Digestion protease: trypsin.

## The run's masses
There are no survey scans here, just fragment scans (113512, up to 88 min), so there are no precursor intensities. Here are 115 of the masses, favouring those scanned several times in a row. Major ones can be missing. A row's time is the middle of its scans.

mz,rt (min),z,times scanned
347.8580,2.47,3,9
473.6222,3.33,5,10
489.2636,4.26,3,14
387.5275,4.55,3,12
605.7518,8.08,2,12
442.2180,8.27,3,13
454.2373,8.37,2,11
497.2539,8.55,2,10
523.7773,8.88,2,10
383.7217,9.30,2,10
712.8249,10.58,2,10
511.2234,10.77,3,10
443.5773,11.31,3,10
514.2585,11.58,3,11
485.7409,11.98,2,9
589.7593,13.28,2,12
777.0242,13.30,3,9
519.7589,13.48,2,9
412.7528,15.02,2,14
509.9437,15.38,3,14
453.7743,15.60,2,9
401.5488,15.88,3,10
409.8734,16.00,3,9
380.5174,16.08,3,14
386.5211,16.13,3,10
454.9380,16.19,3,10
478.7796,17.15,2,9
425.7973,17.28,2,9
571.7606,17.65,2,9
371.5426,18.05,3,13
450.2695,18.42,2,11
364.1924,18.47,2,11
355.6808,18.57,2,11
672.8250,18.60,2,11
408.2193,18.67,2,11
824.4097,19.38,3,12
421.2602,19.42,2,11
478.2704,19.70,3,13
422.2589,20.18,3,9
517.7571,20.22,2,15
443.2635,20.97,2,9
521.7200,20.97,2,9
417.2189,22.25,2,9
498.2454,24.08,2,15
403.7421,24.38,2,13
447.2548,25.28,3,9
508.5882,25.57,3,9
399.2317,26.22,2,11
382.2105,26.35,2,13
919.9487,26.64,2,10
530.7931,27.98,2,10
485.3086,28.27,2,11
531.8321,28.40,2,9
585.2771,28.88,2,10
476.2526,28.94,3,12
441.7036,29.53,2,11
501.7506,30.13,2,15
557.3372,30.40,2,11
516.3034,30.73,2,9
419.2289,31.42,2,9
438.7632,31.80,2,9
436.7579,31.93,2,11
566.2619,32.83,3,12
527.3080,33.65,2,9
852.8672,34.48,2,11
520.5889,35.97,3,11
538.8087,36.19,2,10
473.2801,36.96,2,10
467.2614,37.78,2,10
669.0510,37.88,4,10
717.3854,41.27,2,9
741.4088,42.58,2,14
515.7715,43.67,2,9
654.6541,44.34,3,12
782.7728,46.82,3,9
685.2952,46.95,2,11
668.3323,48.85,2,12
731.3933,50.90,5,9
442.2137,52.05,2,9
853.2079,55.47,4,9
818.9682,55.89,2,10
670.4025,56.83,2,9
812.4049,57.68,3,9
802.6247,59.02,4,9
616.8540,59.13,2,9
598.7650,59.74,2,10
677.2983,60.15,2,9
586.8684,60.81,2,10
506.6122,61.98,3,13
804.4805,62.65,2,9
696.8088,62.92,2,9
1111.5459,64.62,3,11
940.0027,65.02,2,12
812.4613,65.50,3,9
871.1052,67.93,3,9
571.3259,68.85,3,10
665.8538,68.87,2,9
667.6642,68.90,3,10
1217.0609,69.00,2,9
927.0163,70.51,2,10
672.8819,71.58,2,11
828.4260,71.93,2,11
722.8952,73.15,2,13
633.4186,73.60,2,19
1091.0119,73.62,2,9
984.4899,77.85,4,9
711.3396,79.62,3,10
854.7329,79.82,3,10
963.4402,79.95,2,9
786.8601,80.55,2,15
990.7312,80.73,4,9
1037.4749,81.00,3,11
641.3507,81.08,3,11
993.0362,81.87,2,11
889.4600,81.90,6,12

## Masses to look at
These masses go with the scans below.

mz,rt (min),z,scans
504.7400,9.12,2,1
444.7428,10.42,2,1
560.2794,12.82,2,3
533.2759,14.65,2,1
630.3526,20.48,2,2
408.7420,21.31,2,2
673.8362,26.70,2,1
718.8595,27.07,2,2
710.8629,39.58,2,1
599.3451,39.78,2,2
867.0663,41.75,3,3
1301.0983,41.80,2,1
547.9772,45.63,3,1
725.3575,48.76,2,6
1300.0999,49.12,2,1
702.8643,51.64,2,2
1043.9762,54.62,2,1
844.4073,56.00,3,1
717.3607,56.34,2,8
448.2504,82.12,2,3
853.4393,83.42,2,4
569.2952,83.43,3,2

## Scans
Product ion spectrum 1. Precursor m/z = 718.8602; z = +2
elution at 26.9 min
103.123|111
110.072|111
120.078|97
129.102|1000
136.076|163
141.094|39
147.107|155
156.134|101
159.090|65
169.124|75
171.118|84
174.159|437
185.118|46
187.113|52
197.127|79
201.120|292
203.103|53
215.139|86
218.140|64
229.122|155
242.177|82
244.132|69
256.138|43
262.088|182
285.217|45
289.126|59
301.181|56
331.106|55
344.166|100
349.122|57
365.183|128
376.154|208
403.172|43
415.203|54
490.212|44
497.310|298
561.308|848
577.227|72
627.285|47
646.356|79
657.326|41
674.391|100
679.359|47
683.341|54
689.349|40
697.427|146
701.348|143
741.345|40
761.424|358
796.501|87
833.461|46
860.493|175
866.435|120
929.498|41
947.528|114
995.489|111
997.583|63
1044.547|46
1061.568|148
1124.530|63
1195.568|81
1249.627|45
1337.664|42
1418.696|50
Assignment: DIM(ox)NSVSIPVM(ox)AK, 99%
Assigned peaks: 129.102 [y1-H2O], 229.122 [b2], 344.166 [internal PVM(ox)], 365.183 [y3], 376.154 [b3], 415.203 [internal PVM(ox)A], 497.310 [y5-CH4SO], 561.308 [y5], 577.227 [b5], 674.391 [y6], 697.427 [y7-CH4SO], 761.424 [y7], 860.493 [y8], 947.528 [y9], 1044.547 [y10-NH3], 1061.568 [y10]

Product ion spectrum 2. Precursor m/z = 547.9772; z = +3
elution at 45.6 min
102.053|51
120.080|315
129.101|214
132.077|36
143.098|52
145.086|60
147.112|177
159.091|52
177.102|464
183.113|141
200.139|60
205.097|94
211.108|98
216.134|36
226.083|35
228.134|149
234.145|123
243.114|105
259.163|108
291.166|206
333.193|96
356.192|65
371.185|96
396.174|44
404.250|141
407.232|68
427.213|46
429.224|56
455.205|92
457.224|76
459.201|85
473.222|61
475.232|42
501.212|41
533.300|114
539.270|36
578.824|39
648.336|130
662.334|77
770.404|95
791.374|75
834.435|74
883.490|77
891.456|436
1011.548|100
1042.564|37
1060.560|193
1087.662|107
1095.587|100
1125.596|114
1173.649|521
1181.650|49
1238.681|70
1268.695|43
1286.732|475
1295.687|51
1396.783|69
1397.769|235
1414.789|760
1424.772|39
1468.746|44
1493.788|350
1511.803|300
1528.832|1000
Assignment: LNQLLRIEEELGSK, 99%
Assigned peaks: 129.101 [y1-H2O], 147.112 [y1], 200.139 [a2], 211.108 [b2-NH3], 216.134 [y2-H2O], 228.134 [b2], 234.145 [y2], 291.166 [y3], 356.192 [b3], 404.250 [y4], 662.334 [y6], 791.374 [y7], 1060.560 [y9], 1173.649 [y10], 1238.681 [b10], 1286.732 [y11], 1396.783 [y12-H2O], 1397.769 [y12-NH3], 1414.789 [y12], 1511.803 [y13-NH3], 1528.832 [y13]

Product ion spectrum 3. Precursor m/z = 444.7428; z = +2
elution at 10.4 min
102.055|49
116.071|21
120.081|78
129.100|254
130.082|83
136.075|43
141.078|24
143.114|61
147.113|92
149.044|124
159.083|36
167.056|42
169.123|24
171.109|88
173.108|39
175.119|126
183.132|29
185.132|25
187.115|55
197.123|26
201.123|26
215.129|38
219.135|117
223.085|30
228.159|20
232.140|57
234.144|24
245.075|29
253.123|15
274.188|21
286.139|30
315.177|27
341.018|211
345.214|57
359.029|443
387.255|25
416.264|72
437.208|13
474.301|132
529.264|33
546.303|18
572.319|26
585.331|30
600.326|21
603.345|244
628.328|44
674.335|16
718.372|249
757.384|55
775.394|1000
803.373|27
Assignment: IGDESLVR, 99%
Assigned peaks: 102.055 [imm(E)], 175.119 [y1], 201.123 [internal SL], 245.075 [internal DE], 274.188 [y2], 286.139 [b3], 474.301 [y4], 585.331 [y5-H2O], 603.345 [y5], 718.372 [y6], 757.384 [y7-H2O], 775.394 [y7]

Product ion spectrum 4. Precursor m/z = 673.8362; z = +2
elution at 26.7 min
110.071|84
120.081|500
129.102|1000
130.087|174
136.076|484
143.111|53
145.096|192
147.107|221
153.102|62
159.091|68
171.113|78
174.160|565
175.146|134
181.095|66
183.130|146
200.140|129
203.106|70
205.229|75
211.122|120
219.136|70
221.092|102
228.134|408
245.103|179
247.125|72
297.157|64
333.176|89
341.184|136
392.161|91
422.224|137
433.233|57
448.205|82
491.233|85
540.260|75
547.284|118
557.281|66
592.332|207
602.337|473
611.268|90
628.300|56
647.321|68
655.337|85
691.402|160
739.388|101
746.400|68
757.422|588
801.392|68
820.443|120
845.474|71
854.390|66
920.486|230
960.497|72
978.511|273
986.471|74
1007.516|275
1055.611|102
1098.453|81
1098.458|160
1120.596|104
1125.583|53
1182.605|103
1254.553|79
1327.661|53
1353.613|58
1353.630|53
Assignment: YGFGTEVGISTSK selected as M+1, 99%
Assigned peaks: 120.081 [imm(F)], 129.102 [y1-H2O], 130.087 [y1-NH3], 136.076 [imm(Y)], 221.092 [b2], 422.224 [y4], 592.332 [y6], 691.402 [y7], 820.443 [y8], 960.497 [y10-H2O], 978.511 [y10], 1125.583 [y11], 1182.605 [y12]

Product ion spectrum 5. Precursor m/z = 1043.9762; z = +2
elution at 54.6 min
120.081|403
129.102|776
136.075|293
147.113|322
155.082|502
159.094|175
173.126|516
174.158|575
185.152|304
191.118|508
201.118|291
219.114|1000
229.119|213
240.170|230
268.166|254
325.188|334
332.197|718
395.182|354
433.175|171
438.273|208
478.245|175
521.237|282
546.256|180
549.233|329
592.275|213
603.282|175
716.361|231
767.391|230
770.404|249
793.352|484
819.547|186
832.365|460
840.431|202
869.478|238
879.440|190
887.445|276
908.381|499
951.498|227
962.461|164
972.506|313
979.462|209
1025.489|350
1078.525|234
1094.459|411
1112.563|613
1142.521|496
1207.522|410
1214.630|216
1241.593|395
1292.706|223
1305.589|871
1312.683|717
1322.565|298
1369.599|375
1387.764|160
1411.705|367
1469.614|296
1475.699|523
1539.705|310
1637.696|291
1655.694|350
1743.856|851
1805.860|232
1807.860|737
Assignment: AFLVGEFNNWDSNANEMK selected as M+1, 99%
Assigned peaks: 120.081 [imm(F)], 129.102 [y1-H2O], 147.113 [y1], 159.094 [imm(W)], 191.118 [a2], 219.114 [b2], 332.197 [b3], 521.237 [y4], 592.275 [y5], 793.352 [y7], 908.381 [y8], 1094.459 [y9], 1322.565 [y11], 1469.614 [y12], 1637.696 [y14-H2O], 1655.694 [y14]

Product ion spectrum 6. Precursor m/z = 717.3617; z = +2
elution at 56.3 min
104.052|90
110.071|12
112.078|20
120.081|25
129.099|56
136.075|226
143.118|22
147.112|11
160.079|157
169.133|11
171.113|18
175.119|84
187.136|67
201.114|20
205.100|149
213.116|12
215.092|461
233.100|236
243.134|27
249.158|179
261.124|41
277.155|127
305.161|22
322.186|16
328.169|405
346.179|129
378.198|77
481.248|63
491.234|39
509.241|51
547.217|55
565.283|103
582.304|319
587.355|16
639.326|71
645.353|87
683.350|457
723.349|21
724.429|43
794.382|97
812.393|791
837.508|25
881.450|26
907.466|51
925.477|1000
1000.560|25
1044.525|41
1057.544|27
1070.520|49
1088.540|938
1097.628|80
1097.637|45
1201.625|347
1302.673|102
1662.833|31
Assignment: MTLYLETPYFR, 99%
Assigned peaks: 104.052 [imm(M)], 120.081 [imm(F)], 136.075 [imm(Y)], 175.119 [y1], 205.100 [a2], 243.134 [internal LE], 249.158 [internal LY-CO], 261.124 [internal PY], 277.155 [internal LY], 305.161 [y2-NH3], 322.186 [y2], 328.169 [b3-H2O], 346.179 [b3], 481.248 [a4], 491.234 [b4-H2O], 509.241 [b4], 565.283 [y4-NH3], 582.304 [y4], 683.350 [y5], 794.382 [y6-H2O], 812.393 [y6], 907.466 [y7-H2O], 925.477 [y7], 1088.540 [y8], 1201.625 [y9], 1302.673 [y10]

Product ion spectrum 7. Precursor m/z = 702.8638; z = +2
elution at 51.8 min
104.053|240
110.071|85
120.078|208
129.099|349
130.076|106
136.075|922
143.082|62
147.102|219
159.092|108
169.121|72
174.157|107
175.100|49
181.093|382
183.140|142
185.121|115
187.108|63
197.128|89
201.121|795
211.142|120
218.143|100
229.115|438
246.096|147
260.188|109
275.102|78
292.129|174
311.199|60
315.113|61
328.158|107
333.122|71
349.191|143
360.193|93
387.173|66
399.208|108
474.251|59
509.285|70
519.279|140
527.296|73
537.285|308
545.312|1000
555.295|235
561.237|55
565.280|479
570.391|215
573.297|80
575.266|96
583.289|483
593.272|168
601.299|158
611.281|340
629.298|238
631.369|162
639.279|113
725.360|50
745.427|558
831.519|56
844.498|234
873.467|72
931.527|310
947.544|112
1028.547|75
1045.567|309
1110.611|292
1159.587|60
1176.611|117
Assignment: DIMNSVSIPVMAK, 99%
Assigned peaks: 104.053 [imm(M)], 201.121 [a2], 229.115 [b2], 315.113 [internal MNS-H2O], 333.122 [internal MNS], 349.191 [y3], 399.208 [internal PVMA], 545.312 [y5], 561.237 [b5], 745.427 [y7], 844.498 [y8], 931.527 [y9], 1028.547 [y10-NH3], 1045.567 [y10], 1159.587 [y11-NH3], 1176.611 [y11]

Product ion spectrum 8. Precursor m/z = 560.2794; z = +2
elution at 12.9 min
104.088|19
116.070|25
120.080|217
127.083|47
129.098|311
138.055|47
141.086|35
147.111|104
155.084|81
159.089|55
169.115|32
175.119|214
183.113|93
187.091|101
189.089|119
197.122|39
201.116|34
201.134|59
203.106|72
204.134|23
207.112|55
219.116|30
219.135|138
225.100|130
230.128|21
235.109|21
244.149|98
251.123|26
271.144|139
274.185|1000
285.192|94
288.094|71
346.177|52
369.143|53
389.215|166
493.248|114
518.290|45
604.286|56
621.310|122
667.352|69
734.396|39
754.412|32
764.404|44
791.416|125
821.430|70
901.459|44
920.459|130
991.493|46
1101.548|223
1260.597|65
Assignment: QAEGLQFGNR, 99%
Assigned peaks: 120.080 [imm(F)], 175.119 [y1], 369.143 [b4-NH3], 389.215 [internal LQF], 493.248 [y4], 604.286 [y5-NH3], 621.310 [y5], 734.396 [y6], 791.416 [y7], 920.459 [y8], 991.493 [y9]

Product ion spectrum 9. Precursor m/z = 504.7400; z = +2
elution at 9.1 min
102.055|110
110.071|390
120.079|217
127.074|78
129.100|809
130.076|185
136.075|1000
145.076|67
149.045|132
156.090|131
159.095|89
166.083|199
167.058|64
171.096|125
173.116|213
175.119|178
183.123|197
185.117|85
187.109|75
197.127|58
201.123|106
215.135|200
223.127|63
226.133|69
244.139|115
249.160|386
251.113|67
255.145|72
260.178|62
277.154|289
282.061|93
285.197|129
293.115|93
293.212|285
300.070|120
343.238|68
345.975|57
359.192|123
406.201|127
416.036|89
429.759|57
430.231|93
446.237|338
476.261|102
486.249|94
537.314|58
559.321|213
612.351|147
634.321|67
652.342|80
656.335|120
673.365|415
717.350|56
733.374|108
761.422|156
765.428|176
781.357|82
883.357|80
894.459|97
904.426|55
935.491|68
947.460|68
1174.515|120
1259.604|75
Assignment: DGYNLSSPR, 99%
Assigned peaks: 136.075 [imm(Y)], 175.119 [y1], 255.145 [y2-NH3], 446.237 [y4], 559.321 [y5], 656.335 [y6-NH3], 673.365 [y6]

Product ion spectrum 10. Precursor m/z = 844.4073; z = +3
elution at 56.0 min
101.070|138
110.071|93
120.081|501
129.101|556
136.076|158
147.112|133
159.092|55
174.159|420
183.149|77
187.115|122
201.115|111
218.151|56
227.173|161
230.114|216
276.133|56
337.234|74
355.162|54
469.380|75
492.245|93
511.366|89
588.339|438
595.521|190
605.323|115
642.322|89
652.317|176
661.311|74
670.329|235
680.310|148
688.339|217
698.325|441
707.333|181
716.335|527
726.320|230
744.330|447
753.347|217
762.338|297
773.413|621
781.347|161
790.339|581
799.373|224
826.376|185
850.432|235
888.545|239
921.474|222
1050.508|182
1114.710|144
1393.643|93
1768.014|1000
Assignment: LSQYLSQGQEAFQEAFDPSSVAK selected as M+1, 85%
Assigned peaks: 101.070 [imm(Q)], 120.081 [imm(F)], 129.101 [y1-H2O], 136.076 [imm(Y)], 147.112 [y1], 218.151 [y2], 492.245 [b4], 588.339 [y6], 605.323 [b5], 850.432 [y8], 921.474 [y9], 1050.508 [y10]

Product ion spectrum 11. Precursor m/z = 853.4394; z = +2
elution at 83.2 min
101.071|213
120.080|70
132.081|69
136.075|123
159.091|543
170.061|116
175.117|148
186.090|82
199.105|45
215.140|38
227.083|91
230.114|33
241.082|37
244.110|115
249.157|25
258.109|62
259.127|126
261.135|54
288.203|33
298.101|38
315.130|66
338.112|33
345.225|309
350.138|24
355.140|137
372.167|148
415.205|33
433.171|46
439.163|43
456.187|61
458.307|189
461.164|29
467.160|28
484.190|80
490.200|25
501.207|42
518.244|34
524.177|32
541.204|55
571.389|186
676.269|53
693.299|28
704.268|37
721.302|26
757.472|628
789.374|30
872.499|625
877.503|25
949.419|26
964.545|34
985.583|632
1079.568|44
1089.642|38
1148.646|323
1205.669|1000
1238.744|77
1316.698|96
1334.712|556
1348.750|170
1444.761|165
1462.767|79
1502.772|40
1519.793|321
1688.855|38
Assignment: WGQEGYIDWLIGLR, 98%
Assigned peaks: 101.071 [imm(Q)], 136.075 [imm(Y)], 159.091 [imm(W)], 175.117 [y1], 230.114 [internal QE-CO], 244.110 [b2], 258.109 [internal QE], 288.203 [y2], 315.130 [internal GQE], 345.225 [y3], 350.138 [internal EGY], 355.140 [b3-NH3], 372.167 [b3], 458.307 [y4], 501.207 [b4], 541.204 [b5-NH3], 571.389 [y5], 704.268 [b6-NH3], 757.472 [y6], 872.499 [y7], 985.583 [y8], 1148.646 [y9], 1205.669 [y10], 1316.698 [y11-H2O], 1334.712 [y11], 1444.761 [y12-H2O], 1462.767 [y12], 1502.772 [y13-NH3], 1519.793 [y13]

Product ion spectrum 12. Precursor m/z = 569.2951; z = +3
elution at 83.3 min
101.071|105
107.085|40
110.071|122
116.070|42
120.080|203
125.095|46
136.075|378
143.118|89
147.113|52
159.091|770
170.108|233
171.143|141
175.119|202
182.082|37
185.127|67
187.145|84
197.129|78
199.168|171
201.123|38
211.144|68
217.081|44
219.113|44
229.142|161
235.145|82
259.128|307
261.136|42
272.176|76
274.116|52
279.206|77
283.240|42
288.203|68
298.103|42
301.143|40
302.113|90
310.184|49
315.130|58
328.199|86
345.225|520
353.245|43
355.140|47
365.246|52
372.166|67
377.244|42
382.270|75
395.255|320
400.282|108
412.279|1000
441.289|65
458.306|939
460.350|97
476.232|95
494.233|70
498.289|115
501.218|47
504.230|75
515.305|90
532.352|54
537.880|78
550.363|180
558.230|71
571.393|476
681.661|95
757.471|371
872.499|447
Same neutral mass as scan 11, at another charge and at about the same time. Recurring here: scan 11's b3, y1, y2, y3, y4, y5, y6 and y7.
Assignment: WGQEGYIDWLIGLR, 98%
Assigned peaks: 101.071 [imm(Q)], 136.075 [imm(Y)], 159.091 [imm(W)], 175.119 [y1], 274.116 [internal DW-CO], 288.203 [y2], 302.113 [internal DW], 315.130 [internal GQE], 328.199 [y3-NH3], 345.225 [y3], 355.140 [b3-NH3], 372.166 [b3], 458.306 [y4], 558.230 [b5], 571.393 [y5], 757.471 [y6], 872.499 [y7]

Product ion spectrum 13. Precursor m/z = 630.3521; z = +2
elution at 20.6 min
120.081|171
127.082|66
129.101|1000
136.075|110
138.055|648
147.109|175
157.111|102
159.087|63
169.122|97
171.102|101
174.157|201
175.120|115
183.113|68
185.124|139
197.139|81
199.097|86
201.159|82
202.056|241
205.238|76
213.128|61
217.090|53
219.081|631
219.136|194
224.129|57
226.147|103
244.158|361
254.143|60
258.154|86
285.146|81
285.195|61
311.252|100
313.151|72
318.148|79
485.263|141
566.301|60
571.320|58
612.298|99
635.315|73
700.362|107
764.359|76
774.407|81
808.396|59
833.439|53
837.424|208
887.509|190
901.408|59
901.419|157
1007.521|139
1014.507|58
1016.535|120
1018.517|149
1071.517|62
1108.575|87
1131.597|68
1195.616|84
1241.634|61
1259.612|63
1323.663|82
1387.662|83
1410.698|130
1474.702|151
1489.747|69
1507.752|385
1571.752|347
Assignment: KLNAAEFIEPK, 90%
Assigned peaks: 120.081 [imm(F)], 129.101 [y1-H2O], 147.109 [y1], 566.301 [y10^2], 774.407 [b7], 833.439 [y7], 887.509 [b8], 1016.535 [b9], 1018.517 [y9], 1131.597 [y10]
Probable co-eluting peptide: AM(ox)VPSGASTGIHEALEM(ox)R (3+), giving 318.148 [b3], 635.315 [y5], 764.359 [y6], 901.419 [y7], 1071.517 [y9], 1387.662 [y13]

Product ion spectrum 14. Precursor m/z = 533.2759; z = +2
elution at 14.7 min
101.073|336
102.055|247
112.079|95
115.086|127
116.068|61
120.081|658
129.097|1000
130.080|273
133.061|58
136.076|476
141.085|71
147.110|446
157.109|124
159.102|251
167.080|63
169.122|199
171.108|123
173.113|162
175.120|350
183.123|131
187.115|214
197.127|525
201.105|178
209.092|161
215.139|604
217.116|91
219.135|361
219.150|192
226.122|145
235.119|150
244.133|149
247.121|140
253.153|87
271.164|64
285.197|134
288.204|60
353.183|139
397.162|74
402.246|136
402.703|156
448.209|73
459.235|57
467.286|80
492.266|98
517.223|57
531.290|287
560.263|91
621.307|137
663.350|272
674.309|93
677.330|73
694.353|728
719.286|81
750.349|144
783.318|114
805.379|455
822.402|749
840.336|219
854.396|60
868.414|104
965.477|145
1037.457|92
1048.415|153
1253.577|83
Assignment: ELQYENLR selected as M+1, 90%
Assigned peaks: 102.055 [a1], 136.076 [imm(Y)], 157.109 [y1-H2O], 175.120 [y1], 215.139 [a2], 288.204 [y2], 353.183 [b3-H2O], 402.246 [y3], 402.703 [y6-H2O^2], 517.223 [b4-NH3], 531.290 [y4], 677.330 [y5-NH3], 694.353 [y5], 805.379 [y6-NH3], 822.402 [y6]

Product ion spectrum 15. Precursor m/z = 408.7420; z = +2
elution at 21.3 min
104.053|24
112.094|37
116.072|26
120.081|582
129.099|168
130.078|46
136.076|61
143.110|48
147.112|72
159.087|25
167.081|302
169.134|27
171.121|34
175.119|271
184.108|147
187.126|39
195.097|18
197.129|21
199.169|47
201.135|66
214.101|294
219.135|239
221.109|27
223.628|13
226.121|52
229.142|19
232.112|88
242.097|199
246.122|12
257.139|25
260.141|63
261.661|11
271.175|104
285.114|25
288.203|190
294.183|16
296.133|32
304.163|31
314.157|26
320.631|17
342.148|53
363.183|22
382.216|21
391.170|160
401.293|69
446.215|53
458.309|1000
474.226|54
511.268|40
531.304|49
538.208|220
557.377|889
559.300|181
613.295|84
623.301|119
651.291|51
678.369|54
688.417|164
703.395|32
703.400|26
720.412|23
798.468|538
Assignment: QMVGILR, 99%
Assigned peaks: 104.053 [imm(M)], 175.119 [y1], 232.112 [a2], 242.097 [b2-H2O], 271.175 [y2-NH3], 288.203 [y2], 342.148 [b3-NH3], 458.309 [y4], 511.268 [b5-H2O], 557.377 [y5], 688.417 [y6]

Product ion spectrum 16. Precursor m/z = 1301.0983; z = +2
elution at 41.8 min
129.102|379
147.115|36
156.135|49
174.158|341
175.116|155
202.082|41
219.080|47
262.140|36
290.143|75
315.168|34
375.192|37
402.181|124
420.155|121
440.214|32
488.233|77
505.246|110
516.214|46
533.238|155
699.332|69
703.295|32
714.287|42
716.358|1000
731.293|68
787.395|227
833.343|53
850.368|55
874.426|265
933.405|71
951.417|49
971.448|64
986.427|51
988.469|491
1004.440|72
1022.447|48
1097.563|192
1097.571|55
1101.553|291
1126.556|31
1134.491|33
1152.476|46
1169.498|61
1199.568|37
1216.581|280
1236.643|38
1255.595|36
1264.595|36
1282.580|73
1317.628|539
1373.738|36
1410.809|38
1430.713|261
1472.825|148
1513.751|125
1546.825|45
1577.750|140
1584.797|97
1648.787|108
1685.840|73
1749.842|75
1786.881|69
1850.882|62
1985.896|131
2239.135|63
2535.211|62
Assignment: MSSNISETTAM(ox)ITDINSAPSEIDR selected as M+2, 99%
Assigned peaks: 202.082 [internal SN], 219.080 [b2], 290.143 [y2], 315.168 [internal SNI], 420.155 [b4], 505.246 [a5], 516.214 [b5-NH3], 533.238 [b5], 699.332 [y6-NH3], 716.358 [y6], 787.395 [y7], 833.343 [b8-NH3], 850.368 [b8], 874.426 [y8], 933.405 [b9-H2O], 951.417 [b9], 971.448 [y9-NH3], 988.469 [y9], 1004.440 [b10-H2O], 1022.447 [b10], 1101.553 [y10], 1216.581 [y11], 1317.628 [y12], 1430.713 [y13], 1513.751 [y14-CH4SO], 1577.750 [y14], 1584.797 [y15-CH4SO], 1648.787 [y15], 1685.840 [y16-CH4SO], 1749.842 [y16], 1786.881 [y17-CH4SO], 1850.882 [y17]

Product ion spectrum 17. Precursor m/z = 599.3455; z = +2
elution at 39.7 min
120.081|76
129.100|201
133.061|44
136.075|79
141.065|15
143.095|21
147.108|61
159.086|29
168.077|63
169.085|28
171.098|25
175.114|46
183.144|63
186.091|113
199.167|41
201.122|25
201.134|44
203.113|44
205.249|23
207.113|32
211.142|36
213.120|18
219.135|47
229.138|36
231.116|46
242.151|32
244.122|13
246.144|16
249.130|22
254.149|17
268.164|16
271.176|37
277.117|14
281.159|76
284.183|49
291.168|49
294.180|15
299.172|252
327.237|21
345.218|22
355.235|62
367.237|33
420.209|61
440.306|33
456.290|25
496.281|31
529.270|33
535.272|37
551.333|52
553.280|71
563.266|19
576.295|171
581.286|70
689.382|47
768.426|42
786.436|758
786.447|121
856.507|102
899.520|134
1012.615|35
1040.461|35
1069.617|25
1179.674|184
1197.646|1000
Assignment: QGLLPIGVEGSK, 80%; alternatively QGLLPLGVEGSK, 20%
Assigned peaks under the best match: 168.077 [b2-H2O], 186.091 [b2], 268.164 [internal PIG], 271.176 [a3], 281.159 [b3-H2O], 291.168 [y3], 299.172 [b3], 367.237 [internal PIGV], 420.209 [y4], 496.281 [internal PIGVE], 576.295 [y6], 689.382 [y7], 768.426 [y8-H2O], 786.436 [y8], 899.520 [y9], 1012.615 [y10], 1069.617 [y11]

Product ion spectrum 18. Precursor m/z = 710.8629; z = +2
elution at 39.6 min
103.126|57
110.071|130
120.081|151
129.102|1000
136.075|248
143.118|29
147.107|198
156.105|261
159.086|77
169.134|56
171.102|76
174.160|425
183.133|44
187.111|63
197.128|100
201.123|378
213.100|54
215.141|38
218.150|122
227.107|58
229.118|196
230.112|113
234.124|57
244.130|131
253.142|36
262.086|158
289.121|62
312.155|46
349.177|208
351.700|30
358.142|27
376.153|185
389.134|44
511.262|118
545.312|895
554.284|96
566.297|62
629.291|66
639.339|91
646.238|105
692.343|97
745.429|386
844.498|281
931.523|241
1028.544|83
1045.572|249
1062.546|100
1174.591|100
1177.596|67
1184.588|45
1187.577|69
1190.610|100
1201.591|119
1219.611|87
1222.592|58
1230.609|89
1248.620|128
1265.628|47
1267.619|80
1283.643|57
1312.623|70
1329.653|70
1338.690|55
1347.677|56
Compared with scan 1, this peptide measures about 15.99 Da lighter. Shared peaks include that scan's b2 and b3. Shifted by that mass: that scan's y5 to 545.312, y7 to 745.429, y8 to 844.498, y9 to 931.523, y10 to 1045.572.
Assignment: DIM(ox)NSVSIPVMAK, 99%
Assigned peaks: 129.102 [y1-H2O], 201.123 [a2], 218.150 [y2], 229.118 [b2], 312.155 [b3-CH4SO], 358.142 [b3-H2O], 376.153 [b3], 545.312 [y5], 745.429 [y7], 844.498 [y8], 931.523 [y9], 1028.544 [y10-NH3], 1045.572 [y10], 1174.591 [y11-H2O]

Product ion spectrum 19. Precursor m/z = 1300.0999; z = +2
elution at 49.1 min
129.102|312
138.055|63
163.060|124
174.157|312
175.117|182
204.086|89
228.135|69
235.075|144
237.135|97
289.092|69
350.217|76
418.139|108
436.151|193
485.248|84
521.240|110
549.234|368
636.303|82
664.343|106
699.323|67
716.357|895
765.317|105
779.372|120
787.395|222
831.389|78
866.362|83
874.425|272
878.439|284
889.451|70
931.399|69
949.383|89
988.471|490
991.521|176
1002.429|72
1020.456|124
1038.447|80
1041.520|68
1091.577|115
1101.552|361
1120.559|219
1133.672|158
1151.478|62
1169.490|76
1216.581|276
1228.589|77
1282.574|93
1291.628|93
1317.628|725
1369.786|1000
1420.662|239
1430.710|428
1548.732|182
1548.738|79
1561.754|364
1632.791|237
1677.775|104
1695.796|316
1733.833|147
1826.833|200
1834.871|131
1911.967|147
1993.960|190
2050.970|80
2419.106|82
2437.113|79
Assignment: M(ox)SSNISETTAMITDINSAPSEIDR, 99%
Assigned peaks: 175.117 [y1], 228.135 [internal NI], 235.075 [b2], 418.139 [b4-H2O], 436.151 [b4], 521.240 [a5], 549.234 [b5], 699.323 [y6-NH3], 716.357 [y6], 765.317 [b7], 787.395 [y7], 866.362 [b8], 874.425 [y8], 949.383 [b9-H2O], 988.471 [y9], 1038.447 [b10], 1101.552 [y10], 1151.478 [b11-H2O], 1169.490 [b11], 1216.581 [y11], 1282.574 [b12], 1317.628 [y12], 1430.710 [y13], 1561.754 [y14], 1632.791 [y15], 1733.833 [y16], 1834.871 [y17], 2050.970 [y19]

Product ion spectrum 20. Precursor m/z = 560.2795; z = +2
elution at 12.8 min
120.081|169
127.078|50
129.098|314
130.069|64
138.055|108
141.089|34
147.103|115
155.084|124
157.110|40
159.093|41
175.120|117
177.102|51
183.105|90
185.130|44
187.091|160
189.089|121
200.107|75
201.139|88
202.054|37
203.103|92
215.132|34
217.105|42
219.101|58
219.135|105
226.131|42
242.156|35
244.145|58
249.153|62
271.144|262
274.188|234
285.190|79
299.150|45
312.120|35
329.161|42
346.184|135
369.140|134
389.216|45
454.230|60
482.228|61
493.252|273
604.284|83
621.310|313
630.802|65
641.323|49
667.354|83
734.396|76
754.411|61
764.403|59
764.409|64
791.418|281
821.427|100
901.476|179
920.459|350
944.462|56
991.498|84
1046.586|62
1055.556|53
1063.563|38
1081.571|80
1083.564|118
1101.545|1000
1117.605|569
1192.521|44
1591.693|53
Same precursor as scan 8 and at about the same time. The peaks in common include that scan's y1, y4, y5, y6, y7, y8 and y9.
Assignment: QAEGLQFGNR, 99%
Assigned peaks: 120.081 [imm(F)], 157.110 [y1-H2O], 175.120 [y1], 312.120 [b3-NH3], 329.161 [y3-NH3], 346.184 [y3], 369.140 [b4-NH3], 482.228 [b5-NH3], 493.252 [y4], 604.284 [y5-NH3], 621.310 [y5], 734.396 [y6], 791.418 [y7], 920.459 [y8], 991.498 [y9]

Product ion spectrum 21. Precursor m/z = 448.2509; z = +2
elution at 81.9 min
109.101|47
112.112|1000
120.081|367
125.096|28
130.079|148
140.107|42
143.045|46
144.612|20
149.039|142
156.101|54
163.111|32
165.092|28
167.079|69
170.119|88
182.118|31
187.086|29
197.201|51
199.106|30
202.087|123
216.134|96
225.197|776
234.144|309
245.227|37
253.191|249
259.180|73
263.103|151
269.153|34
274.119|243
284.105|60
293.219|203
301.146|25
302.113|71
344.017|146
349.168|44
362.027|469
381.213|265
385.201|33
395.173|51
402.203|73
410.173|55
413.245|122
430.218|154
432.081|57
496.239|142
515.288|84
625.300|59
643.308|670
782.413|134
Assignment: (+26)-ILFDFSK, 70%
Assigned peaks: 112.112 [a1], 120.081 [imm(F)], 140.107 [b1], 216.134 [y2-H2O], 225.197 [a2], 234.144 [y2], 253.191 [b2], 263.103 [internal FD], 381.213 [y3], 410.173 [internal FDF], 496.239 [y4], 515.288 [b4], 625.300 [y5-H2O], 643.308 [y5]

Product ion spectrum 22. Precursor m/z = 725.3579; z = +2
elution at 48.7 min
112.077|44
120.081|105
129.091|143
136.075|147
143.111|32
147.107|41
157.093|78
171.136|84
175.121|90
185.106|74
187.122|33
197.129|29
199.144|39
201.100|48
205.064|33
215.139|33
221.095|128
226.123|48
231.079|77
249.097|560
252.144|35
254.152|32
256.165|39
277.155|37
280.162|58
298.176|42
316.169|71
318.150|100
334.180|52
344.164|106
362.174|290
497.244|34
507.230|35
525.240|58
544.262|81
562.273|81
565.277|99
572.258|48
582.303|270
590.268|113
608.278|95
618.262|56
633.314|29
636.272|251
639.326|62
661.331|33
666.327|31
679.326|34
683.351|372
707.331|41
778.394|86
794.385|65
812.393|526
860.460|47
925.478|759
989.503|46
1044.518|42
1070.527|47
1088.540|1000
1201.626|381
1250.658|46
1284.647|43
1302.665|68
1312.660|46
Relative to scan 6, this peptide measures about 15.99 Da heavier. Shared peaks include that scan's y1, y4, y5, y6, y7, y8, y9 and y10. Shifted by that mass: that scan's b3 to 362.174, b4 to 525.240.
Assignment: M(ox)TLYLETPYFR, 99%
Assigned peaks: 120.081 [imm(F)], 136.075 [imm(Y)], 175.121 [y1], 197.129 [internal TL-H2O], 215.139 [internal TL], 221.095 [a2], 231.079 [b2-H2O], 277.155 [internal LY], 298.176 [b3-CH4SO], 334.180 [a3], 344.164 [b3-H2O], 362.174 [b3], 497.244 [a4], 507.230 [b4-H2O], 525.240 [b4], 565.277 [y4-NH3], 582.303 [y4], 666.327 [y5-NH3], 683.351 [y5], 794.385 [y6-H2O], 812.393 [y6], 925.478 [y7], 1070.527 [y8-H2O], 1088.540 [y8], 1201.626 [y9], 1302.665 [y10]

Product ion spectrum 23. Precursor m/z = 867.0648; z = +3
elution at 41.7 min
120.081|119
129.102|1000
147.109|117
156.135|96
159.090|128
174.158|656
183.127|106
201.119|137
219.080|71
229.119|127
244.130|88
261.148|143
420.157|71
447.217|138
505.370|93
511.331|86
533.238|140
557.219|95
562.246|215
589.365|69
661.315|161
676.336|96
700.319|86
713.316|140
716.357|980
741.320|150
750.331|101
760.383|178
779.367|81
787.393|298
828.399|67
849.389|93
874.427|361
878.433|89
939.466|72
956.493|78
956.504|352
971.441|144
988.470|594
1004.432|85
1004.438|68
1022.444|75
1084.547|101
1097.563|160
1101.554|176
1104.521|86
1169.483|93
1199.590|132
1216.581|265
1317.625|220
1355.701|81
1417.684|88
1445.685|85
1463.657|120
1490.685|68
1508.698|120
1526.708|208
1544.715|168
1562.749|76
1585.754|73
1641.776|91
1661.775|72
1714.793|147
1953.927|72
Same neutral mass as scan 19, at another charge, but 7 min earlier. A modification may sit on another residue here, which would move the fragments between the two sites. The peaks in common include that scan's b11, y6, y7, y8, y9, y10, y11 and y12.
Assignment: MSSNISETTAM(ox)ITDINSAPSEIDR, 99%
Assigned peaks: 219.080 [b2], 420.157 [b4], 533.238 [b5], 716.357 [y6], 787.393 [y7], 874.427 [y8], 971.441 [y9-NH3], 988.470 [y9], 1004.438 [b10-H2O], 1022.444 [b10], 1101.554 [y10], 1169.483 [b11], 1216.581 [y11], 1317.625 [y12], 1661.775 [b16-CH4SO]

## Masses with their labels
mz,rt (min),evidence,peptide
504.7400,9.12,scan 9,DGYNLSSPR
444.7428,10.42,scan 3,IGDESLVR
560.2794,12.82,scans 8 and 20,QAEGLQFGNR
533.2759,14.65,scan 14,ELQYENLR selected as M+1
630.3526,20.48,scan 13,KLNAAEFIEPK
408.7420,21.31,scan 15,QMVGILR
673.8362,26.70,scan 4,YGFGTEVGISTSK selected as M+1
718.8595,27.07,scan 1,DIM(ox)NSVSIPVM(ox)AK
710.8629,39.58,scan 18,DIM(ox)NSVSIPVMAK
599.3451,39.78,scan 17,QGLLPIGVEGSK (I or L uncertain)
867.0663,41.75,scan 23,MSSNISETTAM(ox)ITDINSAPSEIDR
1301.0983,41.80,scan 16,MSSNISETTAM(ox)ITDINSAPSEIDR selected as M+2
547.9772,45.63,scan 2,LNQLLRIEEELGSK
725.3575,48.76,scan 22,M(ox)TLYLETPYFR
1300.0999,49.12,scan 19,M(ox)SSNISETTAMITDINSAPSEIDR
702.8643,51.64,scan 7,DIMNSVSIPVMAK
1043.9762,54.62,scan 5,AFLVGEFNNWDSNANEMK selected as M+1
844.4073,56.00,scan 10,LSQYLSQGQEAFQEAFDPSSVAK selected as M+1
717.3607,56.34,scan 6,MTLYLETPYFR
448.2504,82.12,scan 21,(+26)-ILFDFSK (uncertain)
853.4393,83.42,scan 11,WGQEGYIDWLIGLR
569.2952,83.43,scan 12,WGQEGYIDWLIGLR